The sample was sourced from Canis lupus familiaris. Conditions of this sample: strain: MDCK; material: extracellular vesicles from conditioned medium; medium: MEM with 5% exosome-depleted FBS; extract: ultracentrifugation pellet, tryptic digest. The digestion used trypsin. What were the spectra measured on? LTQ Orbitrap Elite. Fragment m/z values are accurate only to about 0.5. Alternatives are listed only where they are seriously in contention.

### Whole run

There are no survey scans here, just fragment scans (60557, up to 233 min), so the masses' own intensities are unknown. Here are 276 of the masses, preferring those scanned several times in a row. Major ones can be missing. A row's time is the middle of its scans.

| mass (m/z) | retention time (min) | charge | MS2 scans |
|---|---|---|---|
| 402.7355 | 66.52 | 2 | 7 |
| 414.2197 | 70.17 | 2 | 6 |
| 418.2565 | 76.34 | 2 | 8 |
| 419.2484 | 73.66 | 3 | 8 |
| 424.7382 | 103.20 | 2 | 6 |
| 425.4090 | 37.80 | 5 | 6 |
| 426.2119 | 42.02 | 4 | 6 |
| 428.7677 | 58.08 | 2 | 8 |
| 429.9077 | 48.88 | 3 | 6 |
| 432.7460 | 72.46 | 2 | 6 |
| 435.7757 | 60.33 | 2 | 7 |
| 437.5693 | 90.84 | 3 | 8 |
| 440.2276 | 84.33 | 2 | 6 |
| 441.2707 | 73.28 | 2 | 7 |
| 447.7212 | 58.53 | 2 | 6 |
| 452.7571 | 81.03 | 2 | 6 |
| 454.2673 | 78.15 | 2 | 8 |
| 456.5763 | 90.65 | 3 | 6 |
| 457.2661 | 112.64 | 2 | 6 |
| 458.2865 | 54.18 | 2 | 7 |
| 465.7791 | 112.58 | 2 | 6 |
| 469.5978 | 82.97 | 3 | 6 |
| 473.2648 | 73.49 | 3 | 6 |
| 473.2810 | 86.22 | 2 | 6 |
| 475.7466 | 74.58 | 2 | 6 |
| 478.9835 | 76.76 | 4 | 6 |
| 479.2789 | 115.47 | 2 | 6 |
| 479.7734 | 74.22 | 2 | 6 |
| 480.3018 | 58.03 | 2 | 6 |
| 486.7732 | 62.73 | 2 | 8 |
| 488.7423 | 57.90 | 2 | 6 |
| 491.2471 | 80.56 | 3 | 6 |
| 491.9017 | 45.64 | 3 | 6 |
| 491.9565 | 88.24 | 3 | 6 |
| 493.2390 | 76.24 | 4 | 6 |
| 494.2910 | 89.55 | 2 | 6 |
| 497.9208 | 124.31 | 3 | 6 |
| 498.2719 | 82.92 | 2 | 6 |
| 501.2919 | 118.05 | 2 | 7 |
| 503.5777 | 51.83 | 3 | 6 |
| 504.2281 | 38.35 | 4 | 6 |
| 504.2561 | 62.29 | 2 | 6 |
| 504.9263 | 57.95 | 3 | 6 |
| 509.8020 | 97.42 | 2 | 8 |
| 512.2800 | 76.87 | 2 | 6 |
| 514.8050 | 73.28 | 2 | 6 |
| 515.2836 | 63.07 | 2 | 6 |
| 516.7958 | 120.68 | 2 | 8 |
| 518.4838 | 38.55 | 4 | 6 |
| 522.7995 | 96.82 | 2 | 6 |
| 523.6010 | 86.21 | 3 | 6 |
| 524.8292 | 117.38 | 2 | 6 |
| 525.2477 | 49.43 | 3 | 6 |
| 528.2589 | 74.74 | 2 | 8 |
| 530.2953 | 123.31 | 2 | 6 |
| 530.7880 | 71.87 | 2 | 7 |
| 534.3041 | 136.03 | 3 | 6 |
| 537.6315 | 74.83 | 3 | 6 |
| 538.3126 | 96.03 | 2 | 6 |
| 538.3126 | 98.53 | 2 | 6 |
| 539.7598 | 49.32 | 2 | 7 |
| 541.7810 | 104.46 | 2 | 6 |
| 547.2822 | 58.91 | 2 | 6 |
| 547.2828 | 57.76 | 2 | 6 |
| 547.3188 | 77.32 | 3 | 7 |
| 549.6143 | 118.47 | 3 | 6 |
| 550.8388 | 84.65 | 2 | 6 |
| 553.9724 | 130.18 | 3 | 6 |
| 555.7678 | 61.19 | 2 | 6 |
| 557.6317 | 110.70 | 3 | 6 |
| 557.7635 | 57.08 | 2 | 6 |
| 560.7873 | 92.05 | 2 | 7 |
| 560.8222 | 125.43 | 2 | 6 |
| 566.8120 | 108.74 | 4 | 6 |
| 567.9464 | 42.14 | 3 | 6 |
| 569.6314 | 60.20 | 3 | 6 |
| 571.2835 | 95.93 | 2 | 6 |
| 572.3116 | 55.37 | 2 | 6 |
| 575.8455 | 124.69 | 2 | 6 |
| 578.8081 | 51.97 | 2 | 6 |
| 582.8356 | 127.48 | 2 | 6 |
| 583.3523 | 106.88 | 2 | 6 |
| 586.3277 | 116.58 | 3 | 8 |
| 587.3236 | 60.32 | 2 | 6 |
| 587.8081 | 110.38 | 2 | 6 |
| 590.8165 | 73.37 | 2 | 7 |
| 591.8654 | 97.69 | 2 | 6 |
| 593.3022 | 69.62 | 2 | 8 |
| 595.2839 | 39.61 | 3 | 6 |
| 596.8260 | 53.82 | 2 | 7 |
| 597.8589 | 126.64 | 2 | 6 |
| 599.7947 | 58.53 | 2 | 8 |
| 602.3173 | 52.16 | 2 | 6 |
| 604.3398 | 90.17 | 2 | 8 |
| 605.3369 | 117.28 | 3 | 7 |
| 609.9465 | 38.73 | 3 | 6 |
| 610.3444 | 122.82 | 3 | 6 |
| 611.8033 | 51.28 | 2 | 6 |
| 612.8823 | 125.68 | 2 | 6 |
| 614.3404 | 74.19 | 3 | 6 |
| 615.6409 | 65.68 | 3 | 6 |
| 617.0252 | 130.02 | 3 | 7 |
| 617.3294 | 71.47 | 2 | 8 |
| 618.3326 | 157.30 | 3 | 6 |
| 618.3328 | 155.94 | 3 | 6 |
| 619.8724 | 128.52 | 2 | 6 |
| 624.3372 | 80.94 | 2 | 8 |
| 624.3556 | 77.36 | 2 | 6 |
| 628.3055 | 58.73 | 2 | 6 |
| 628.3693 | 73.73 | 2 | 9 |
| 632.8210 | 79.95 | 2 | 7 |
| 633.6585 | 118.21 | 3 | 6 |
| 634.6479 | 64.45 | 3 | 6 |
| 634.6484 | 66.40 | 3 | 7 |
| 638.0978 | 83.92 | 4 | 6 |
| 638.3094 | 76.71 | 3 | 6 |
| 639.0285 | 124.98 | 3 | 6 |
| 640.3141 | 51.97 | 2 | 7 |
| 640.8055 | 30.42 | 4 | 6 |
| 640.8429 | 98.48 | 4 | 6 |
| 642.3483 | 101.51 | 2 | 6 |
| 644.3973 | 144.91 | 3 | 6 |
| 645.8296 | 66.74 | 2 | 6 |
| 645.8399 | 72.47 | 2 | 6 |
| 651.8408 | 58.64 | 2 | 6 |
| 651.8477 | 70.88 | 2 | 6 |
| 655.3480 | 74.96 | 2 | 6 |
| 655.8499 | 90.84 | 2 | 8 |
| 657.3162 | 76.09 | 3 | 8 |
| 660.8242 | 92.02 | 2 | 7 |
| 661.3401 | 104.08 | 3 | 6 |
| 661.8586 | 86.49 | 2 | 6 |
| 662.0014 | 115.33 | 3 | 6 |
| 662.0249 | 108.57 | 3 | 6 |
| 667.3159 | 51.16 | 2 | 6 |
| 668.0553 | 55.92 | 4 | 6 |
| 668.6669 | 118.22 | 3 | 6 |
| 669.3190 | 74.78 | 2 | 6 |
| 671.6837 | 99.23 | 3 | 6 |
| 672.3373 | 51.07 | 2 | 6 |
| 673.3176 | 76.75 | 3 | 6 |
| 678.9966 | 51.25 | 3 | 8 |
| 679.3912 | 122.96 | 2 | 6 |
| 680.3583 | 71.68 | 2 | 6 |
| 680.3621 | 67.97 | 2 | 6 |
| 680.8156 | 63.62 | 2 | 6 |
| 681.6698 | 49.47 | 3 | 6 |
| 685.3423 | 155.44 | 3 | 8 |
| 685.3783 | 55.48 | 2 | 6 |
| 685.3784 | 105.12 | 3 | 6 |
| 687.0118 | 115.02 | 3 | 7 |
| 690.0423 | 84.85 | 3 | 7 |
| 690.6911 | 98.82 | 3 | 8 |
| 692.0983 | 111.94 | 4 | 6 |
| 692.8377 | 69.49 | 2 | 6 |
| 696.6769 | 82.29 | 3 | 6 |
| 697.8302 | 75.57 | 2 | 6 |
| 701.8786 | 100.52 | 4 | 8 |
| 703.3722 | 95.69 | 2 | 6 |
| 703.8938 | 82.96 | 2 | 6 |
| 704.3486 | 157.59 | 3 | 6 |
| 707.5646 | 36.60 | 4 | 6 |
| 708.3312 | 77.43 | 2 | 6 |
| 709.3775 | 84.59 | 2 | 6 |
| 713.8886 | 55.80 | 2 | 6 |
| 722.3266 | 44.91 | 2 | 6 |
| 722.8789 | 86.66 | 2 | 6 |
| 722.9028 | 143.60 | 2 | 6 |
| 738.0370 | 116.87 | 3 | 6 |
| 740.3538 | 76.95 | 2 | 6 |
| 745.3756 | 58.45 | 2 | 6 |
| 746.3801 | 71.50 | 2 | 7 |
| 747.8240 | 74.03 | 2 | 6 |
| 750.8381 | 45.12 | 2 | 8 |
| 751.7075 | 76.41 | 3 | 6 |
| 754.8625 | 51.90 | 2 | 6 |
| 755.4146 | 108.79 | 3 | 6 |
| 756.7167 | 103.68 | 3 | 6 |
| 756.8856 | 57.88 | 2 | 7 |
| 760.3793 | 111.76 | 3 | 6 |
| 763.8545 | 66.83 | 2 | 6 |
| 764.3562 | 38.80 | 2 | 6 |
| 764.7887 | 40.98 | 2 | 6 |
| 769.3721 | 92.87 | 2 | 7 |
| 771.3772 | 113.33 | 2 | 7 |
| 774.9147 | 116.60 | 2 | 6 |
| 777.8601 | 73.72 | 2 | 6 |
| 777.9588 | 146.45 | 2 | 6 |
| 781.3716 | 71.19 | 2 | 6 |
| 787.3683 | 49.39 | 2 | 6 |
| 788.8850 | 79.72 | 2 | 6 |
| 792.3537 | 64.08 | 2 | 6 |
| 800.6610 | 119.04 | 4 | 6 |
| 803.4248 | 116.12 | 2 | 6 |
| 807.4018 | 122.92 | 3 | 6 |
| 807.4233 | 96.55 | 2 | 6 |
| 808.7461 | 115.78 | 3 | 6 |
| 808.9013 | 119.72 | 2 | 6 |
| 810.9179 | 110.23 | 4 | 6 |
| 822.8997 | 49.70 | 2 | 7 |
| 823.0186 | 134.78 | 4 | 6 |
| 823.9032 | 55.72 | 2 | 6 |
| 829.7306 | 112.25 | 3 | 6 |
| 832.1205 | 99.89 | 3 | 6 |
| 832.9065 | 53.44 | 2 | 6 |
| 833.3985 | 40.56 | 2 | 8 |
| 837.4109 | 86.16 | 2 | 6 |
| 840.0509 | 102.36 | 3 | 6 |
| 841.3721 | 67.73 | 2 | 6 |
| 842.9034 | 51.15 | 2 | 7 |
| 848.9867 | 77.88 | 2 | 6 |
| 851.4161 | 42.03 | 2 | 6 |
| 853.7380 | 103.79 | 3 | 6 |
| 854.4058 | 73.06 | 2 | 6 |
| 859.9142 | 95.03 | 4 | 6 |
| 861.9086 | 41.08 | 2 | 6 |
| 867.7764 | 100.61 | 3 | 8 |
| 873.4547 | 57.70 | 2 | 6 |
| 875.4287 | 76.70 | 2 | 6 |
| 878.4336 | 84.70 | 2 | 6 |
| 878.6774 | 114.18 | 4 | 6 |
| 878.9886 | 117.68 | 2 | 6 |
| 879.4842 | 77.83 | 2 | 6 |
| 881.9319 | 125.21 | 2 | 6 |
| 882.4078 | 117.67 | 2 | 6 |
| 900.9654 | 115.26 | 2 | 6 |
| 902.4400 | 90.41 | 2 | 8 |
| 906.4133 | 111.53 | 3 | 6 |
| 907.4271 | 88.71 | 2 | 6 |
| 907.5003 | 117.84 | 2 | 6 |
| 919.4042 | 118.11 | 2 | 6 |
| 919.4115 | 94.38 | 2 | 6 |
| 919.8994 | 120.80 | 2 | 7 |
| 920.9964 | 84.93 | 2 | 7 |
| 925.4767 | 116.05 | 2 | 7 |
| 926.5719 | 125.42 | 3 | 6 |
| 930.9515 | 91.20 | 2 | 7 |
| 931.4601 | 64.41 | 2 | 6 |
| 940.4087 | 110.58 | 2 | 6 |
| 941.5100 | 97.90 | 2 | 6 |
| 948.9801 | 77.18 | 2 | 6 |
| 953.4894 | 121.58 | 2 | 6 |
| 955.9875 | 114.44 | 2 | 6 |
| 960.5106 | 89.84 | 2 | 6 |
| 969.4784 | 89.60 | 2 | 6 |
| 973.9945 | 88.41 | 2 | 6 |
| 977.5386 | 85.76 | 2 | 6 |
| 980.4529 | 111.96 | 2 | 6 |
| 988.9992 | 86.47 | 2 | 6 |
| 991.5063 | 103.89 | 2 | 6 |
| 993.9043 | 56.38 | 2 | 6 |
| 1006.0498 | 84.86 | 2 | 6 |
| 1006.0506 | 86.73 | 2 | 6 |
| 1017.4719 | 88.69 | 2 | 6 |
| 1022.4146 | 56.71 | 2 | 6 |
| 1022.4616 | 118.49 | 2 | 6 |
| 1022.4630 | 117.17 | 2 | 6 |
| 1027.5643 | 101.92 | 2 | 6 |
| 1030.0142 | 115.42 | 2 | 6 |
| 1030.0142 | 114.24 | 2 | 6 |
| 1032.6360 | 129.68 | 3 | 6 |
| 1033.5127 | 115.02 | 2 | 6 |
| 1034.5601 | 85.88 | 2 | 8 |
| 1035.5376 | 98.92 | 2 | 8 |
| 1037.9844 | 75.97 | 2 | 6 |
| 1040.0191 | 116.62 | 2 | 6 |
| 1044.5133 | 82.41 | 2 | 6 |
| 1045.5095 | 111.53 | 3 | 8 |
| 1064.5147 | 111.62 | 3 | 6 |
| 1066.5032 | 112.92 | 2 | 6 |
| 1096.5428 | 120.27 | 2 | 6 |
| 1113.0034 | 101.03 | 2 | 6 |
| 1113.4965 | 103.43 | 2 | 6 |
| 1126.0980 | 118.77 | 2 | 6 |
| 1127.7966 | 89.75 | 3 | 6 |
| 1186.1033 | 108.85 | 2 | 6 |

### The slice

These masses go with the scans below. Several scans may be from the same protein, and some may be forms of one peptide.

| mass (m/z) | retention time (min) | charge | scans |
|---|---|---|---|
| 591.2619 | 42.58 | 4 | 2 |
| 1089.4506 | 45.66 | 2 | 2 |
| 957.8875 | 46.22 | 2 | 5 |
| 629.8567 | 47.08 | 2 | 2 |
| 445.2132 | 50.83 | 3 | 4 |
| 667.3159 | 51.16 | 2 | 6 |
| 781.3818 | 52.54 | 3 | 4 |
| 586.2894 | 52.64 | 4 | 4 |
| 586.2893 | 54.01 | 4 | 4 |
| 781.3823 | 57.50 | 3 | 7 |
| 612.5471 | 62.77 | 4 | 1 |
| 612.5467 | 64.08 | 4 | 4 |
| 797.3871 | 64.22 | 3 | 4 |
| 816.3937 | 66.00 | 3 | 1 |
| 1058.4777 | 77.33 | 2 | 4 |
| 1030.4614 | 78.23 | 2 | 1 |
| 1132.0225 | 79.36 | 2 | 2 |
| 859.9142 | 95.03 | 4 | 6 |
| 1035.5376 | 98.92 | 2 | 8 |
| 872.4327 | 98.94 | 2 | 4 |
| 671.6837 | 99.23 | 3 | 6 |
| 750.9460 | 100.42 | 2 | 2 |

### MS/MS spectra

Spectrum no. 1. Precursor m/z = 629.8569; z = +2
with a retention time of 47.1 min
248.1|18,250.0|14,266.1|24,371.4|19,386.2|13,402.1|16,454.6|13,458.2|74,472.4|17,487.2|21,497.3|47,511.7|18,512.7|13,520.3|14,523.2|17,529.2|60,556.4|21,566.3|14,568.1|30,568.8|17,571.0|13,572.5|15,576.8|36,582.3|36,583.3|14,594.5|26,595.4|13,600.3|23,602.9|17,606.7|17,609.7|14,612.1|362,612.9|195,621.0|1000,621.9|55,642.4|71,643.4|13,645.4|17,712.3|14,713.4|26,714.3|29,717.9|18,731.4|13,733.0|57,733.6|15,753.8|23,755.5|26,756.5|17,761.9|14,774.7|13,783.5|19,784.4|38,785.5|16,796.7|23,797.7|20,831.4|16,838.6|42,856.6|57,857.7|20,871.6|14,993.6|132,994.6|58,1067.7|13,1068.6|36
Ion assignments: 458.2 y4 | 529.2 y5 +A | 642.4 y6 +L | 755.5 y7 +L | 856.6 y8 +T | 993.6 y9 +H | 497.3 y9++ | 266.1 b2 +QH | 838.6 y8-H2O | 487.2 b4-NH3 | 600.3 b5-NH3 | 713.4 b6-NH3 | 784.4 b7-NH3 | 621.0 prec-H2O++ | 643.4 y6 M+1 | 785.5 b7-NH3 M+1 | 857.7 y8 M+1 | 994.6 y9 M+1
Match: QHHTLLASPVR, 99%

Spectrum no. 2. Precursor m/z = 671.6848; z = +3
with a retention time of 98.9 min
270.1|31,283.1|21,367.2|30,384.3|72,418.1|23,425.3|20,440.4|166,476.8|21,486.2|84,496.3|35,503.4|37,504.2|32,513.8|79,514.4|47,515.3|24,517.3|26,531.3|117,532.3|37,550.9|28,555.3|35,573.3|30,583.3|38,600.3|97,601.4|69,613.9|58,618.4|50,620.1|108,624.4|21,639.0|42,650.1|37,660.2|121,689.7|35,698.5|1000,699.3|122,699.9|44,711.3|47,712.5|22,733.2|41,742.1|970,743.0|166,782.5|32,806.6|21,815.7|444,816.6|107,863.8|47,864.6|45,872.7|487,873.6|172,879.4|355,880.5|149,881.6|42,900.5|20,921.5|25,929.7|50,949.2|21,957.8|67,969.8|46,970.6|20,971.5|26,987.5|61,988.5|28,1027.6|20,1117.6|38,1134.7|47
Ion assignments: 425.3 y3 +HLR | 496.3 y4 +A | 624.4 y5 +Q | 711.3 y6 +S | 782.5 y7 +A | 879.4 y8 +P | 440.4 y8++ | 513.8 y9++ +F | 698.5 y13++ | 742.1 y14++ +S | 815.7 y15++ +F | 872.7 y16++ +N | 620.1 y17+++ +L | 384.3 b4 | 531.3 b5 +F | 618.4 b6 +S | 900.5 b9 +PGQ | 987.5 b10 +S | 1134.7 b11 +F | 367.2 b4-NH3 | 600.3 b6-H2O | 1117.6 b11-NH3 | 503.4 a5 | 532.3 b5 M+1 | 712.5 y6 M+1 | 880.5 y8 M+1 | 988.5 b10 M+1
Match: VGLNFSPGQSFPASQAHLR, 99%

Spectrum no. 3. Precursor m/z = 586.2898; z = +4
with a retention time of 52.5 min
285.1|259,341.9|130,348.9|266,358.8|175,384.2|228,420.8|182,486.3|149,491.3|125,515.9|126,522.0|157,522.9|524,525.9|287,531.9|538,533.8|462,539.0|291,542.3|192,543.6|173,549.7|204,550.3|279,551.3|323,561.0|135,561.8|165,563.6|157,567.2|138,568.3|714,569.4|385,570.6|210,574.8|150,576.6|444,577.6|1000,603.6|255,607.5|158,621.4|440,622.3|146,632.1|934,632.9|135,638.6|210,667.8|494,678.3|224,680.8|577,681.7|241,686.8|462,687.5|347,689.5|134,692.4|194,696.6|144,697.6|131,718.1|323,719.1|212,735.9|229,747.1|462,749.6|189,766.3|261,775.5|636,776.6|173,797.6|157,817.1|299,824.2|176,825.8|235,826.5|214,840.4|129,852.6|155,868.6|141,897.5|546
Ion assignments: nothing assigned
Match: not identified

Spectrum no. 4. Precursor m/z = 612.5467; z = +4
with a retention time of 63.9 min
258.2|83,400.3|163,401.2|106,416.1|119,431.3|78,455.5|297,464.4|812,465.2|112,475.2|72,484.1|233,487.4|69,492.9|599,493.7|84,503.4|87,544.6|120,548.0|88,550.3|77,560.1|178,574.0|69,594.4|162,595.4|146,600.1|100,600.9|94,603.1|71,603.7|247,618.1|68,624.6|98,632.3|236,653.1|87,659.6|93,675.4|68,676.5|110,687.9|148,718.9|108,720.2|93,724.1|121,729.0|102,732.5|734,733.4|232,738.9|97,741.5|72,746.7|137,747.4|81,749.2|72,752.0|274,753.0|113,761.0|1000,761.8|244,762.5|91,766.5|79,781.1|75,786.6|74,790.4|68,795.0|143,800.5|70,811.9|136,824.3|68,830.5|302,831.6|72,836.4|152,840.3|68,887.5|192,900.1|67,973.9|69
Ion assignments: nothing assigned
Match: not identified

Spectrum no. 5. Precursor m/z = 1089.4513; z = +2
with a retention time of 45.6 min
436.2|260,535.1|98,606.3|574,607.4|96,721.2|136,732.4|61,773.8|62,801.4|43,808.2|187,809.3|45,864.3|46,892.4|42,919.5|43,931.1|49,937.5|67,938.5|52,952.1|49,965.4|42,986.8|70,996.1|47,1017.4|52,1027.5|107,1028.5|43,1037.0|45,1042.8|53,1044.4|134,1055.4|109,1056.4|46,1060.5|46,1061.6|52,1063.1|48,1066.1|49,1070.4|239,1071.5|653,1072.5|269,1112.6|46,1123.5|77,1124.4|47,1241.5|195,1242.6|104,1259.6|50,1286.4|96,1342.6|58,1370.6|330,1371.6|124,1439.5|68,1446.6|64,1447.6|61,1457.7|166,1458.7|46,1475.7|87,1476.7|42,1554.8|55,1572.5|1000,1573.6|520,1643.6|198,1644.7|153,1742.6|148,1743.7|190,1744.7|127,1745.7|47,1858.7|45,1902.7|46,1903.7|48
Ion assignments: 436.2 y3 +C[Carbamidomethyl]EK | 535.1 y4 +V | 606.3 y5 +A | 721.2 y6 +N[Deamidated] | 808.2 y7 +S | 937.5 y8 +E | 1123.5 y10 +GE | 1286.4 y11 +Y | 1446.6 y12 +C[Carbamidomethyl] | 1858.7 y16 | 732.4 b6 | 892.4 b7 +C[Carbamidomethyl] | 1055.4 b8 +Y | 1112.6 b9 +G | 1241.5 b10 +E | 1370.6 b11 +E | 1457.7 b12 +S | 1572.5 b13 +N[Deamidated] | 1643.6 b14 +A | 1742.6 b15 +V | 1902.7 b16 +C[Carbamidomethyl] | 919.5 y8-H2O | 1439.5 b12-H2O | 864.3 a7 | 1027.5 a8 | 607.4 y5 M+1 | 809.3 y7 M+1 | 1056.4 b8 M+1 | 1124.4 y10 M+1 | 1242.6 b10 M+1 | 1371.6 b11 M+1 | 1447.6 y12 M+1 | 1458.7 b12 M+1 | 1573.6 b13 M+1 | 1644.7 b14 M+1 | 1743.7 b15 M+1 | 1903.7 b16 M+1
Match: YRNPSNC[Carbamidomethyl]YGEESN[Deamidated]AVC[Carbamidomethyl]EK, 99%

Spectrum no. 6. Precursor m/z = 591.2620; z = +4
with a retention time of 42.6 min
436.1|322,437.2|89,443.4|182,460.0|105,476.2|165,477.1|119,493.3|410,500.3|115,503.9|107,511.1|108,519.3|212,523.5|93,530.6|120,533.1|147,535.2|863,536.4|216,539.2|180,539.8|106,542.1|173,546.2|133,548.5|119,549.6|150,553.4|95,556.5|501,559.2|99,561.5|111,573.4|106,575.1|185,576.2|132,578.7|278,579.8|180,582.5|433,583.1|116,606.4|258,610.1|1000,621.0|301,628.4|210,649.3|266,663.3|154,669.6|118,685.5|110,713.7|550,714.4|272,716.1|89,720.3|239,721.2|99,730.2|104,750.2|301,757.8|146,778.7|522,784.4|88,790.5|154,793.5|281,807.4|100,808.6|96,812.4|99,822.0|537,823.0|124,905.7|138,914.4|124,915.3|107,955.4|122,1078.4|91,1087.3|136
Ion assignments: 436.1 y3 +C[Carbamidomethyl]EK | 535.2 y4 +V | 606.4 y5 +A | 720.3 y6 +N | 807.4 y7 +S | 621.0 b9++ | 649.3 b10++ +G | 713.7 b11++ +E | 778.7 b12++ +E | 822.0 b13++ +S | 914.4 b15++ +NA | 610.1 b15+++ | 437.2 y3 M+1 | 536.4 y4 M+1 | 721.2 y6 M+1
Match: [Carbamidomethyl]-KYRNPSNC[Carbamidomethyl]YGEESNAVC[Carbamidomethyl]EK, 35%; or K[Carbamidomethyl]YRNPSNC[Carbamidomethyl]YGEESNAVC[Carbamidomethyl]EK, 20%
Too few site-determining ions to place the modification firmly.

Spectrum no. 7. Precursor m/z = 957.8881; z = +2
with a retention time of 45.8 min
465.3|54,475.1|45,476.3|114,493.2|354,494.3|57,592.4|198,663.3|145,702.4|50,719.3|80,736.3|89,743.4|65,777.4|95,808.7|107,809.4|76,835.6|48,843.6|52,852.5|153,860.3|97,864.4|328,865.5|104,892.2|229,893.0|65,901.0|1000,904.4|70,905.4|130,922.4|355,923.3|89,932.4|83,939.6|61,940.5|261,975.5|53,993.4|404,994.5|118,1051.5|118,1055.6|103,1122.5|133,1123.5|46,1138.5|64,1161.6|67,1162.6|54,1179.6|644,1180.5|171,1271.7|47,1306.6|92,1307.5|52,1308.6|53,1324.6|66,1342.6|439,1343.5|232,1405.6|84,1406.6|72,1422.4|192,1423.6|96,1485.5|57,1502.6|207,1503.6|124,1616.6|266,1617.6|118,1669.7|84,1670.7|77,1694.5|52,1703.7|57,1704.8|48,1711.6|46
Ion assignments: 493.2 y3 +C[Carbamidomethyl]E[Carbamidomethyl]K | 592.4 y4 +V | 663.3 y5 +A | 777.4 y6 +N | 864.4 y7 +S | 993.4 y8 +E | 1122.5 y9 +E | 1179.6 y10 +G | 1342.6 y11 +Y | 1502.6 y12 +C[Carbamidomethyl] | 1616.6 y13 +N | 808.7 y13++ | 1703.7 y14 +S | 852.5 y14++ | 901.0 y15++ +P | 736.3 b6 | 922.4 b8 +GE | 1051.5 b9 +E | 1138.5 b10 +S | 476.3 y3-NH3 | 975.5 y8-H2O | 1161.6 y10-H2O | 1324.6 y11-H2O | 719.3 b6-NH3 | 904.4 b8-H2O | 905.4 b8-NH3 | 1306.6 b12-NH3 | 1405.6 b13-NH3 | 494.3 y3 M+1 | 865.5 y7 M+1 | 923.3 b8 M+1 | 994.5 y8 M+1 | 1123.5 y9 M+1 | 1162.6 y10-H2O M+1 | 1180.5 y10 M+1 | 1307.5 b12-NH3 M+1 | 1343.5 y11 M+1 | 1406.6 b13-NH3 M+1 | 1503.6 y12 M+1 | 1617.6 y13 M+1 | 1704.8 y14 M+1
Match: NPSNC[Carbamidomethyl]YGEESNAVC[Carbamidomethyl]E[Carbamidomethyl]K, 40%; or NPSNC[Carbamidomethyl]YGEESNAVC[Carbamidomethyl]EK[Carbamidomethyl], 35%
Too few site-determining ions to place the modification firmly.

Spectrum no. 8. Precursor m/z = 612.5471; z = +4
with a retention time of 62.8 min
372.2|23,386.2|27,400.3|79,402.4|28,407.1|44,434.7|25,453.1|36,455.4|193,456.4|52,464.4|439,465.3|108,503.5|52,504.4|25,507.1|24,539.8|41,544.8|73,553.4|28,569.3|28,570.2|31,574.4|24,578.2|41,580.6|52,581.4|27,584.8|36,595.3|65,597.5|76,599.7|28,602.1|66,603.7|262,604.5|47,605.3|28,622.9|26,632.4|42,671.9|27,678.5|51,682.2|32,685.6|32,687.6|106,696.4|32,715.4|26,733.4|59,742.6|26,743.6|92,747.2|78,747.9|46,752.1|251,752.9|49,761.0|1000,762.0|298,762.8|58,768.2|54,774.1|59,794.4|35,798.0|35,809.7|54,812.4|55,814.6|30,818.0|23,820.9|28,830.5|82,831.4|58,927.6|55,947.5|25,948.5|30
Ion assignments: 402.4 y3 +VRK | 503.5 y4 +T | 733.4 y6 +TE | 830.5 y7 +P | 927.6 y8 +P | 464.4 y8++ | 386.2 b3 +NRD | 761.0 b12++ | 687.6 b11-H2O++ | 752.1 b12-H2O++
Match: NRDFVH[Carbamidomethyl]FDDTSEPPTETVRK, 25%; or [Carbamidomethyl]-NRDFVHFDDTSEPPTETVRK, 25%; or NRDFVHFD[Carbamidomethyl]DTSEPPTETVRK, 15%
Too few site-determining ions to place the modification firmly.

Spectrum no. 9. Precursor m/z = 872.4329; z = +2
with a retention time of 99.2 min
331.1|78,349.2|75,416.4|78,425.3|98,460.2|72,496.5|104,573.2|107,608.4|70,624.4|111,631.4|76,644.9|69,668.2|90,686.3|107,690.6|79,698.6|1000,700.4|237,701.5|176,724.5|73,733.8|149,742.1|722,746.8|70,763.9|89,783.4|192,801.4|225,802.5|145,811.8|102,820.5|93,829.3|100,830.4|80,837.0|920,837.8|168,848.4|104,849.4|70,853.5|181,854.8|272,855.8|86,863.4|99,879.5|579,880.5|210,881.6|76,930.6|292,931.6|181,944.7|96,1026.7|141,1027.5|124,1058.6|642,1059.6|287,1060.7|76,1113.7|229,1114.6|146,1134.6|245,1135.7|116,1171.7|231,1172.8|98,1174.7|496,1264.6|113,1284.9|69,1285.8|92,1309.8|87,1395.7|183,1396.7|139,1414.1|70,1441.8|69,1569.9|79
Relative to scan 2, this peptide measures about 269.18 Da lighter. The peaks in common include that scan's y3, y4, y5, y8, y13++ and y14++. Moved by the same mass: scan 2's b6 to 349.2 (b3 here), b9 to 631.4 (b6 here).
Ion assignments: 425.3 y3 +HLR | 496.5 y4 +A | 624.4 y5 +Q | 879.5 y8 +PAS | 1026.7 y9 +F | 1113.7 y10 +S | 1395.7 y13 +PGQ | 698.6 y13++ | 742.1 y14++ +S | 349.2 b3 +NFS | 631.4 b6 +PGQ | 1569.9 b15 | 331.1 b3-H2O | 700.4 b7-H2O | 848.4 b8-NH3 | 690.6 a7 | 863.4 prec-H2O++ | 849.4 b8-NH3 M+1 | 880.5 y8 M+1 | 1114.6 y10 M+1 | 1396.7 y13 M+1
Match: NFSPGQSFPASQAHLR, 99%

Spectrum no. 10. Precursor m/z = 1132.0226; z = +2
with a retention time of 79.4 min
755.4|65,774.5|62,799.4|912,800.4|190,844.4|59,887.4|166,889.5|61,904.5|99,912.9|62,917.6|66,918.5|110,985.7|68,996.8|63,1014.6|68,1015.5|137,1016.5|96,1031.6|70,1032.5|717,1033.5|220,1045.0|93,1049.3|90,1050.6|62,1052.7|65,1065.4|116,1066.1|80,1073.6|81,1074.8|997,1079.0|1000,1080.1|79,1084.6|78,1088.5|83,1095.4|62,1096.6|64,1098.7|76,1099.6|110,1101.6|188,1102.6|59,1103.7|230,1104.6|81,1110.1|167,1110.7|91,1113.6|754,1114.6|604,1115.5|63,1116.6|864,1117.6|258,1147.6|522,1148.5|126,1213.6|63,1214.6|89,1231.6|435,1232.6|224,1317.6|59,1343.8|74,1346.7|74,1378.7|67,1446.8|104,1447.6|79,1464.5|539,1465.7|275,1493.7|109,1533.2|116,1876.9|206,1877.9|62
Ion assignments: 799.4 y7 | 1015.5 y9 +SE | 1116.6 y10 +T | 1231.6 y11 +D | 1346.7 y12 +D | 1493.7 y13 +F | 1876.9 y16 +FVH | 1074.8 y18++ +RD | 917.6 b7 | 1032.5 b8 +D | 1147.6 b9 +D | 1464.5 b12 +TSE | 1045.0 b18++ | 1099.6 y10-NH3 | 1213.6 y11-H2O | 1214.6 y11-NH3 | 1014.6 b8-H2O | 1317.6 b11-H2O | 889.5 a7 | 800.4 y7 M+1 | 1016.5 y9 M+1 | 1033.5 b8 M+1 | 1117.6 y10 M+1 | 1148.5 b9 M+1 | 1232.6 y11 M+1 | 1465.7 b12 M+1 | 1877.9 y16 M+1
Match: N[Deamidated]RDFVHFDDTSEPPTETVR, 98%

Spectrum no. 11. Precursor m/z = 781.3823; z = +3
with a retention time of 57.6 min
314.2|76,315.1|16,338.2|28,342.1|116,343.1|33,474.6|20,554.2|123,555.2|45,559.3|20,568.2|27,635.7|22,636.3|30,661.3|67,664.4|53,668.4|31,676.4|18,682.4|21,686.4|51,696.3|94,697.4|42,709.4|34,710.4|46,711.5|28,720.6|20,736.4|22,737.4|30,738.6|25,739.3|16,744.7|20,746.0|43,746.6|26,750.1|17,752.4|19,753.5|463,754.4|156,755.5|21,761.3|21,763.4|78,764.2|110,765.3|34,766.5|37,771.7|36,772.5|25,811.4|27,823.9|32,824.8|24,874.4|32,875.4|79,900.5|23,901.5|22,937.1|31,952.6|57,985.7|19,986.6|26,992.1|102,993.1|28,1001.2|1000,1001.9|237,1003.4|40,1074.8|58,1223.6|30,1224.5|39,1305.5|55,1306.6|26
Ion assignments: 696.3 y7 | 811.4 y8 +D | 952.6 y20++ | 1001.2 y21++ +P | 1074.8 y22++ +F | 342.1 b2 +H[Carbamidomethyl]F | 766.5 b15++ | 992.1 y21-H2O++ | 314.2 a2 | 697.4 y7 M+1
Match: H[Carbamidomethyl]FPPAAATDTAADAHDPARPGAK, 20%; or [Carbamidomethyl]-HFPPAAATDTAADAHDPARPGAK, 20%
Too few site-determining ions to place the modification firmly.

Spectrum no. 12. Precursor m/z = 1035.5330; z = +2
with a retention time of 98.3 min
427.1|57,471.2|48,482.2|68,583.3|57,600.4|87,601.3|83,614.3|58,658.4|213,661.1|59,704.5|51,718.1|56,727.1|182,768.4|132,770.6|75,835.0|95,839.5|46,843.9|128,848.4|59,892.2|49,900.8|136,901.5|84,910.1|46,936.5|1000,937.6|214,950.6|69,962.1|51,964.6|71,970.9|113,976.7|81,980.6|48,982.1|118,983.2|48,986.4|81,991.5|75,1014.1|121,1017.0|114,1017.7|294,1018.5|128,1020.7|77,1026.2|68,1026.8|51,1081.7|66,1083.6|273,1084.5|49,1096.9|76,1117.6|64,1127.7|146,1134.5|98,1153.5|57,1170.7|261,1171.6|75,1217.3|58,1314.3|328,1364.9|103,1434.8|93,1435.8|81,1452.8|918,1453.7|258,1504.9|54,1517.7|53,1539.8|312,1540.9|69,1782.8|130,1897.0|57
Against scan 2, the neutral mass is about 57.02 Da heavier. Shared peaks include that scan's b11. Shifted by that mass, divided by the ion's charge: scan 2's y3 to 482.2, y6 to 768.4, y7 to 839.5, y8 to 936.5, y13++ to 727.1.
Ion assignments: 482.2 y3 +H[Carbamidomethyl]LR | 768.4 y6 +SQA | 839.5 y7 +A | 936.5 y8 +P | 1083.6 y9 +F | 1170.7 y10 +S | 1452.8 y13 +PGQ | 727.1 y13++ | 1539.8 y14 +S | 770.6 y14++ | 843.9 y15++ +F | 986.4 y18++ +GLN | 1134.5 b11 | 1517.7 b15 | 1782.8 b17 +AH[Carbamidomethyl] | 1153.5 y10-NH3 | 1434.8 y13-H2O | 835.0 y15-H2O++ | 1897.0 y17-NH3 | 600.4 b6-H2O | 1117.6 b11-NH3 | 900.8 y16++ or b9 | 937.6 y8 M+1 | 1084.5 y9 M+1 | 1171.6 y10 M+1 | 1435.8 y13-H2O M+1 | 1453.7 y13 M+1 | 1540.9 y14 M+1
Match: VGLNFSPGQSFPASQAH[Carbamidomethyl]LR, 75%

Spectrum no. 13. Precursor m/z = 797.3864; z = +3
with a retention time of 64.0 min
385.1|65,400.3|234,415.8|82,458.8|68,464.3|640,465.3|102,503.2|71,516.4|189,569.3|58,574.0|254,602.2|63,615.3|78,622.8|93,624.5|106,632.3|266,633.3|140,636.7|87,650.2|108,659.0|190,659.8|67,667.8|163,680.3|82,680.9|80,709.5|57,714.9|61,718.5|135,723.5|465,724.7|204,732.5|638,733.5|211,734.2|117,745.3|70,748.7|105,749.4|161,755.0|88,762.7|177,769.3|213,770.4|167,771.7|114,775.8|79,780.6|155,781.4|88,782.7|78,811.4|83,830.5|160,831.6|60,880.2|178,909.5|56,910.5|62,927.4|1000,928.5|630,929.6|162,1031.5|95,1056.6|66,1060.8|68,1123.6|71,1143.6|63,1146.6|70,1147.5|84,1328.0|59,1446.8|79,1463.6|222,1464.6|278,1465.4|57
Ion assignments: 503.2 y4 | 830.5 y7 +PTE | 927.4 y8 +P | 464.3 y8++ | 1056.6 y9 +E | 1143.6 y10 +S | 622.8 y11++ +T | 680.3 y12++ +D | 811.4 y14++ +FD | 1060.8 y18++ | 769.3 b6 | 458.8 b7++ +F | 1031.5 b8 +D | 516.4 b8++ | 1146.6 b9 +D | 574.0 b9++ | 624.5 b10++ +T | 667.8 b11++ +S | 1463.6 b12 +E | 732.5 b12++ | 780.6 b13++ +P | 748.7 b19+++ | 909.5 y8-H2O | 910.5 y8-NH3 | 659.0 b11-H2O++ | 723.5 b12-H2O++ | 771.7 b13-H2O++ | 415.8 y11+++ or y7++ | 632.3 y5 or b5 | 880.2 y15++ or b15++ | 831.6 y7 M+1 | 928.5 y8 M+1
Match: NRDFVHFDDTSEPPTETVRK, 99%

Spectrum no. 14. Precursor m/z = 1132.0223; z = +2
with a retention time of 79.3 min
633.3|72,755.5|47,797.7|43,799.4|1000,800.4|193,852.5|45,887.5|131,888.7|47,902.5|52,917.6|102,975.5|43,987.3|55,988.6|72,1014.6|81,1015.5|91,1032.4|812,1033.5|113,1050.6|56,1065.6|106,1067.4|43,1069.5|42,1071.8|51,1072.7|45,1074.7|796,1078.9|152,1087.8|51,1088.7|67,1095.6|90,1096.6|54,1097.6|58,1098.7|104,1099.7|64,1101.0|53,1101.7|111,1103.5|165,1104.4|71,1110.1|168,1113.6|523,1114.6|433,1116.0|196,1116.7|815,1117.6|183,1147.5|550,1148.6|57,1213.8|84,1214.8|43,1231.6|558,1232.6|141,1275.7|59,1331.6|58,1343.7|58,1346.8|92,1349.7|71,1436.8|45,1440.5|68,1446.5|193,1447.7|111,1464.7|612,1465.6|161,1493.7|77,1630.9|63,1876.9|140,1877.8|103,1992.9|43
Same precursor as scan 10 and at about the same time. Shared peaks include scan 10's y7, y9, y10, y11, y12, y13, y16 and y18++.
Ion assignments: 799.4 y7 | 1015.5 y9 +SE | 1116.7 y10 +T | 1231.6 y11 +D | 1346.8 y12 +D | 1493.7 y13 +F | 1876.9 y16 +FVH | 1074.7 y18++ +RD | 633.3 b5 | 917.6 b7 +HF | 1032.4 b8 +D | 1147.5 b9 +D | 1464.7 b12 +TSE | 1065.6 y18-H2O++ | 1014.6 b8-H2O | 1446.5 b12-H2O | 800.4 y7 M+1 | 1033.5 b8 M+1 | 1117.6 y10 M+1 | 1148.6 b9 M+1 | 1232.6 y11 M+1 | 1447.7 b12-H2O M+1 | 1465.6 b12 M+1 | 1877.8 y16 M+1
Match: N[Deamidated]RDFVHFDDTSEPPTETVR, 95%

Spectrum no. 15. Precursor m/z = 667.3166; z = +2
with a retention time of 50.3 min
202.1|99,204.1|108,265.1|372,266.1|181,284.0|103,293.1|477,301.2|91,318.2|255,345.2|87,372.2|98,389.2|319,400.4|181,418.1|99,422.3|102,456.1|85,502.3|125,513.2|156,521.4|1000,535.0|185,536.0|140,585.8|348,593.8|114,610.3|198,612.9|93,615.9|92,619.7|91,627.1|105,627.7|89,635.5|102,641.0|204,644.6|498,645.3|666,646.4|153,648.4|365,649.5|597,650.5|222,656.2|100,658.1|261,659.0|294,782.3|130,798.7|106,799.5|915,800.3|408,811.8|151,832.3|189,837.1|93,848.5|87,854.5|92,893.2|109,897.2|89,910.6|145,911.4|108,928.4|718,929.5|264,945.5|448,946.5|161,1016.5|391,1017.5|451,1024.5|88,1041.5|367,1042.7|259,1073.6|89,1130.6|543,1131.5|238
Ion assignments: nothing assigned
Match: unassigned

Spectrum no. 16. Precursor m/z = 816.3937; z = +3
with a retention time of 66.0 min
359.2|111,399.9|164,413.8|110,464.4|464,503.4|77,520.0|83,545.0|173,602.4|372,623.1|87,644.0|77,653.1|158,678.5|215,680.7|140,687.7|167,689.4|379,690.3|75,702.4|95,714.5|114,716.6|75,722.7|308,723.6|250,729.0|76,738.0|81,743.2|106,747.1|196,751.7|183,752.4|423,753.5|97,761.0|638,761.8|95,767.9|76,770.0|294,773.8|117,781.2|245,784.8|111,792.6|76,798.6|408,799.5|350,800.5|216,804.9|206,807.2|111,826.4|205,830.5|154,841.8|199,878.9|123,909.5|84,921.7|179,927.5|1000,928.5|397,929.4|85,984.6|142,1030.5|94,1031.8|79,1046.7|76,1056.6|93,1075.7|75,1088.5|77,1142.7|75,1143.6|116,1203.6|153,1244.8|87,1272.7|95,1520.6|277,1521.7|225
Against scan 13, the neutral mass is about 57.02 Da heavier. Shared peaks include that scan's y4, y7, y8, y8++, y9, y10, y11++ and y12++. Shifted by that mass, divided by the ion's charge: that scan's b6 to 826.4, b8 to 1088.5, b8++ to 545.0, b9 to 1203.6, b9++ to 602.4.
Ion assignments: 503.4 y4 | 830.5 y7 +PTE | 927.5 y8 +P | 464.4 y8++ | 1056.6 y9 +E | 1143.6 y10 +S | 1244.8 y11 +T | 623.1 y11++ | 680.7 y12++ +D | 738.0 y13++ +D | 689.4 b5 | 826.4 b6 +H | 413.8 b6++ | 1088.5 b8 +FD | 545.0 b8++ | 1203.6 b9 +D | 602.4 b9++ | 653.1 b10++ +T | 1520.6 b12 +SE | 761.0 b12++ | 767.9 b19+++ | 909.5 y8-H2O | 729.0 y13-H2O++ | 644.0 b10-H2O++ | 690.3 b5 M+1 | 928.5 y8 M+1 | 1521.7 b12 M+1
Match: [Carbamidomethyl]-NRDFVHFDDTSEPPTETVRK, 65%

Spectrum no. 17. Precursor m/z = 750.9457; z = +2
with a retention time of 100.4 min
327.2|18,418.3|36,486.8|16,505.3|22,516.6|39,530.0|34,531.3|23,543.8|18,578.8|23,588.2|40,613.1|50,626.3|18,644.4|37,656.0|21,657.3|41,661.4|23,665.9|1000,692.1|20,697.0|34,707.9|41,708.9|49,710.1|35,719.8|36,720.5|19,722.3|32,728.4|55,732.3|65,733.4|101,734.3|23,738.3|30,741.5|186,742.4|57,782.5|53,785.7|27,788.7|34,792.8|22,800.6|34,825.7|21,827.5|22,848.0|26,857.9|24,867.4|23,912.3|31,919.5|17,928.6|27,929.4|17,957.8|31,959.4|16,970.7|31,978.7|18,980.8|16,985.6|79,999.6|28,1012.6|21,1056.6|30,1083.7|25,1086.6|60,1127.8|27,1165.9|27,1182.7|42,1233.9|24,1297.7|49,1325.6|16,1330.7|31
Ion assignments: 418.3 y4 | 531.3 y5 +L | 644.4 y6 +L | 928.6 y8 +K[Carbamidomethyl]V | 985.6 y9 +G | 1086.6 y10 +T | 1233.9 y11 +F | 1330.7 y12 +P | 665.9 y12++ | 970.7 b9 | 1083.7 b10 +L | 1182.7 b11 +V | 1297.7 b12 +D | 741.5 b7-NH3 | 1165.9 b11-NH3 | 742.4 b7-NH3 M+1
Match: GIPFTGK[Carbamidomethyl]VLLVDGK, 65%

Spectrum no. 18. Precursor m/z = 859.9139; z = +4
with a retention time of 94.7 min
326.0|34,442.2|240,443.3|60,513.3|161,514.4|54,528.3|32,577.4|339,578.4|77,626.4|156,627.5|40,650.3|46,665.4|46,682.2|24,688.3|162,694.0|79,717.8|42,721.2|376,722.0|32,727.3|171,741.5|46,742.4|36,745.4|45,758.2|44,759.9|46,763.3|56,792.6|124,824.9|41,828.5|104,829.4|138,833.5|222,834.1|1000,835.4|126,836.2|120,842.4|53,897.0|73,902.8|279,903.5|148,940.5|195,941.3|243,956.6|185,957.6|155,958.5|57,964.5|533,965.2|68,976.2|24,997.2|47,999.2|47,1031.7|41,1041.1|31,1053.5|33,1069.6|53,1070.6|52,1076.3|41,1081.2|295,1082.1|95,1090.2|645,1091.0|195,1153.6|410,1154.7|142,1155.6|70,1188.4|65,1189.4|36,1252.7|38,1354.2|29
Ion assignments: nothing assigned
Match: none found

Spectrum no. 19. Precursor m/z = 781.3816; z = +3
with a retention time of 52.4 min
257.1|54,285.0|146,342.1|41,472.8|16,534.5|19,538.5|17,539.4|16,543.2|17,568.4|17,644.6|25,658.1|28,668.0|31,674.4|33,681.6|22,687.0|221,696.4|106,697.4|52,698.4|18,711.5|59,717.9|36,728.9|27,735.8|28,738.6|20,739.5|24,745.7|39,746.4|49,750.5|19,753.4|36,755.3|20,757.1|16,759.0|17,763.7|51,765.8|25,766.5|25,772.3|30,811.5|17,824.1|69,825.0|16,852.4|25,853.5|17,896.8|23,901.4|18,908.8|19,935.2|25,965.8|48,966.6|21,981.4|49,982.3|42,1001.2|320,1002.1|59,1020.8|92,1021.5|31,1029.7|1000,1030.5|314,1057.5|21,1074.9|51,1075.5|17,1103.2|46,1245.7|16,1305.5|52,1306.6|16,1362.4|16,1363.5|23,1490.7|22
Ion assignments: 696.4 y7 | 717.9 y14++ | 896.8 y18++ | 1029.7 y21++ +PPA | 687.0 y21+++ | 1103.2 y22++ +F | 735.8 y22+++ | 285.0 b2 +HF | 824.1 b16++ | 852.4 y17-H2O++ | 1020.8 y21-H2O++ | 674.4 b7-H2O | 697.4 y7 M+1
Match: HFPPAAATDTAADAH[Carbamidomethyl]DPARPGAK, 25%; or HFPPAAATDTAAD[Carbamidomethyl]AHDPARPGAK, 10%
Too few site-determining ions to place the modification firmly.

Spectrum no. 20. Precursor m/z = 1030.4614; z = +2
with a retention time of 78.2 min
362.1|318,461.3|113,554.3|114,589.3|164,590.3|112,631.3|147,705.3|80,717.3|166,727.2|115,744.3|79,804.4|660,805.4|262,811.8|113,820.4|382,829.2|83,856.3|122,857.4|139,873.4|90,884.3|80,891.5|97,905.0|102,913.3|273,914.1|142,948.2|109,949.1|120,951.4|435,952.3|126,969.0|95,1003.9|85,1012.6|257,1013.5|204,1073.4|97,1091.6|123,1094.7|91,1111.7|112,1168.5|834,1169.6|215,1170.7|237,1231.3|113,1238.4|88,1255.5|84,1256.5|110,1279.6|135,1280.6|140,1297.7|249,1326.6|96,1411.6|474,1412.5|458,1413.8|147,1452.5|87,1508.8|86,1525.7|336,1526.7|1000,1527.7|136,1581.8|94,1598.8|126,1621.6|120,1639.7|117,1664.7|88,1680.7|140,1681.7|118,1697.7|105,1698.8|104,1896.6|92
Ion assignments: 362.1 y3 +NTK | 461.3 y4 +V | 589.3 y5 +Q | 717.3 y6 +Q | 804.4 y7 +S | 951.4 y8 +F | 1168.5 y10 +GC[Carbamidomethyl] | 1297.7 y11 +E | 1411.6 y12 +N | 1525.7 y13 +N | 884.3 y15++ +EL | 891.5 b8 | 1255.5 b11 +GC[Carbamidomethyl]F | 1598.8 b14 +SQQ | 1697.7 b15 +V | 1279.6 y11-H2O | 1280.6 y11-NH3 | 1621.6 y14-NH3 | 631.3 b6-NH3 | 744.3 b7-H2O | 873.4 b8-H2O | 1238.4 b11-NH3 | 1452.5 b13-H2O | 1680.7 b15-NH3 | 805.4 y7 M+1 | 952.3 y8 M+1 | 1169.6 y10 M+1 | 1412.5 y12 M+1 | 1681.7 b15-NH3 M+1 | 1698.8 b15 M+1
Match: FSGELNNEGC[Carbamidomethyl]FSQQVNTK selected as M+1, 60%; or FSGELNN[Deamidated]EGC[Carbamidomethyl]FSQQVNTK, 15%; or FSGELN[Deamidated]NEGC[Carbamidomethyl]FSQQVNTK, 10%

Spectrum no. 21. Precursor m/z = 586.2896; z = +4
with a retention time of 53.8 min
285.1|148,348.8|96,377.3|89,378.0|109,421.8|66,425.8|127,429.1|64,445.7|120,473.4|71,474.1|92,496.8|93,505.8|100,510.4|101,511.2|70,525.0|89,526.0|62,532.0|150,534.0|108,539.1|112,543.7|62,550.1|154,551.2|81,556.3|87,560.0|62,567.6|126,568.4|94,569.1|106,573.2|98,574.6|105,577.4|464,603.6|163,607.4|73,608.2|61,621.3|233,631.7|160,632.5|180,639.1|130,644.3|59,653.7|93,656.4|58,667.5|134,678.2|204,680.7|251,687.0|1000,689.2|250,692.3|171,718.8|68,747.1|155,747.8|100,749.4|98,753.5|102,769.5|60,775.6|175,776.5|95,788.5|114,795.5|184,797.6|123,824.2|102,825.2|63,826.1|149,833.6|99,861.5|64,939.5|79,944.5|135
Ion assignments: nothing assigned
Match: unknown

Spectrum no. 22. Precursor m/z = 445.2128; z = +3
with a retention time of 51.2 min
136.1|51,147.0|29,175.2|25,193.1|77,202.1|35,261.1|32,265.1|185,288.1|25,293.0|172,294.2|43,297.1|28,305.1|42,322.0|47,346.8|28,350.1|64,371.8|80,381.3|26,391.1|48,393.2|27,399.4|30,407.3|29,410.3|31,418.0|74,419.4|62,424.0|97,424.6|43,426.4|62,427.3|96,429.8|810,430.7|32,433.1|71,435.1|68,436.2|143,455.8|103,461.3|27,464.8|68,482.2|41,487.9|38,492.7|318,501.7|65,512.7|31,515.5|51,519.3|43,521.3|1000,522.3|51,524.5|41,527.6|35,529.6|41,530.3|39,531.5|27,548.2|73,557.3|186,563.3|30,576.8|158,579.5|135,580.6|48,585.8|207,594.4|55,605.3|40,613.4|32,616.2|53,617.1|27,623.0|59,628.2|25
Ion assignments: 605.3 y5 | 371.8 y6++ +H | 492.7 y8++ +IE | 557.3 y9++ +E | 350.1 b2 +[Carbamidomethyl]-YE | 427.3 y4-H2O or y7-H2O++ | 436.2 y7++ or b6-H2O++ | 136.1 Imm-Y
Match: [Carbamidomethyl]-YEIEHC[Carbamidomethyl]LANK, 45%; or YEIE[Carbamidomethyl]HC[Carbamidomethyl]LANK, 15%; or YEIEH[Carbamidomethyl]C[Carbamidomethyl]LANK, 5%
Too few site-determining ions to place the modification firmly.

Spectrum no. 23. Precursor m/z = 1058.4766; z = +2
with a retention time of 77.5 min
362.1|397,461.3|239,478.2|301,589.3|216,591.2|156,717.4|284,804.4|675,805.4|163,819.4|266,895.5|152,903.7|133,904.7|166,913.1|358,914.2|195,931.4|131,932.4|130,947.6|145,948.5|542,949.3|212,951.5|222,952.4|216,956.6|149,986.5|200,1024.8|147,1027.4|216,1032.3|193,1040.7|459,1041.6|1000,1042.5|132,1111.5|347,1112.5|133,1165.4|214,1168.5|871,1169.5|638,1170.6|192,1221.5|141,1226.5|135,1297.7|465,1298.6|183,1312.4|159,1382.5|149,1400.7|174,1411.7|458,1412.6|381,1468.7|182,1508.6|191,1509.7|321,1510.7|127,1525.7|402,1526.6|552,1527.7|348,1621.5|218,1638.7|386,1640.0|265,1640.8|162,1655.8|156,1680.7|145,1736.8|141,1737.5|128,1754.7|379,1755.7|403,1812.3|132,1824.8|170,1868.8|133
Ion assignments: 362.1 y3 +NTK | 461.3 y4 +V | 589.3 y5 +Q | 717.4 y6 +Q | 804.4 y7 +S | 951.5 y8 +F | 1111.5 y9 +C[Carbamidomethyl] | 1168.5 y10 +G | 1297.7 y11 +E | 1411.7 y12 +N | 1525.7 y13 +N | 1638.7 y14 +L | 1824.8 y16 +GE | 913.1 y16++ | 956.6 y17++ +S | 478.2 b4 | 591.2 b5 +L | 819.4 b7 +NN | 948.5 b8 +E | 1165.4 b10 +GC[Carbamidomethyl] | 1312.4 b11 +F | 1655.8 b14 +SQQ | 1754.7 b15 +V | 1868.8 b16 +N | 1508.6 y13-NH3 | 947.6 y17-H2O++ | 931.4 b8-NH3 | 1382.5 b12-NH3 | 1509.7 b13-H2O | 1736.8 b15-H2O | 805.4 y7 M+1 | 949.3 b8 M+1 | 1112.5 y9 M+1 | 1169.5 y10 M+1 | 1298.6 y11 M+1 | 1412.6 y12 M+1 | 1510.7 b13-H2O M+1 | 1755.7 b15 M+1
Match: [Carbamidomethyl]-FSGELNNEGC[Carbamidomethyl]FSQQVNTK, 75%

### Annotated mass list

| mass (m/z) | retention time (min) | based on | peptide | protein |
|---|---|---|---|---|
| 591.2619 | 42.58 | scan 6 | [Carbamidomethyl]-KYRNPSNC[Carbamidomethyl]YGEESNAVC[Carbamidomethyl]EK (only a guess) | A2M of Bos taurus, a contaminant, if the peptide is right |
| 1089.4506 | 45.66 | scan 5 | YRNPSNC[Carbamidomethyl]YGEESN[Deamidated]AVC[Carbamidomethyl]EK | A2M of Bos taurus, a contaminant |
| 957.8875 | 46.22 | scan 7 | NPSNC[Carbamidomethyl]YGEESNAVC[Carbamidomethyl]E[Carbamidomethyl]K (only a guess) | A2M of Bos taurus, a contaminant, if the peptide is right |
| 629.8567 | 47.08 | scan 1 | QHHTLLASPVR | A2M of Bos taurus, a contaminant |
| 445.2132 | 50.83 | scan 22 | [Carbamidomethyl]-YEIEHC[Carbamidomethyl]LANK (only a guess) | A2M of Bos taurus, a contaminant, if the peptide is right |
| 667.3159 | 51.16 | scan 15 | unlabelled | - |
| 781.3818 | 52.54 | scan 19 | HFPPAAATDTAADAH[Carbamidomethyl]DPARPGAK (only a guess) | A2M of Bos taurus, a contaminant, if the peptide is right |
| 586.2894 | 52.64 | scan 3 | unlabelled | - |
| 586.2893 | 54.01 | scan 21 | unlabelled | - |
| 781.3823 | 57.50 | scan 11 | H[Carbamidomethyl]FPPAAATDTAADAHDPARPGAK (only a guess) | A2M of Bos taurus, a contaminant, if the peptide is right |
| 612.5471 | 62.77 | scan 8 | NRDFVH[Carbamidomethyl]FDDTSEPPTETVRK (only a guess) | A2M of Bos taurus, a contaminant, if the peptide is right |
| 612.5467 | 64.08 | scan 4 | unlabelled | - |
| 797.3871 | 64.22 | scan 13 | NRDFVHFDDTSEPPTETVRK | A2M of Bos taurus, a contaminant |
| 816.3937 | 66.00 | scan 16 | [Carbamidomethyl]-NRDFVHFDDTSEPPTETVRK (uncertain) | A2M of Bos taurus, a contaminant, if the peptide is right |
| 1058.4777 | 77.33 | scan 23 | [Carbamidomethyl]-FSGELNNEGC[Carbamidomethyl]FSQQVNTK (uncertain) | A2M of Bos taurus, a contaminant, if the peptide is right |
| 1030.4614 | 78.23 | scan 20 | FSGELNNEGC[Carbamidomethyl]FSQQVNTK selected as M+1 (modification uncertain) | A2M of Bos taurus, a contaminant |
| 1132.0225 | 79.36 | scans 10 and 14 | N[Deamidated]RDFVHFDDTSEPPTETVR | A2M of Bos taurus, a contaminant |
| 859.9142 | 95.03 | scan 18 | unlabelled | - |
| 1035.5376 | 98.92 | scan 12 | VGLNFSPGQSFPASQAH[Carbamidomethyl]LR (uncertain) | A2M of Bos taurus, a contaminant, if the peptide is right |
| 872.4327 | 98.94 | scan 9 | NFSPGQSFPASQAHLR | A2M of Bos taurus, a contaminant |
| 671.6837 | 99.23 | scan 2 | VGLNFSPGQSFPASQAHLR | A2M of Bos taurus, a contaminant |
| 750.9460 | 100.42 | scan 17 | GIPFTGK[Carbamidomethyl]VLLVDGK (uncertain) | A2M of Bos taurus, a contaminant, if the peptide is right |

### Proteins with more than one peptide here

- Scans 1, 2, 5, 9, 10, 13, 14 and 20: 7 peptides of Alpha-2-macroglobulin (A2M, Q7SIH1, Bos taurus), a common contaminant. These scans cover residues 272-307, 568-586, 700-710 and 716-735 of its 1510 residues. Scans 6, 7, 8, 11, 12, 16, 17, 19, 22 and 23 may belong here too.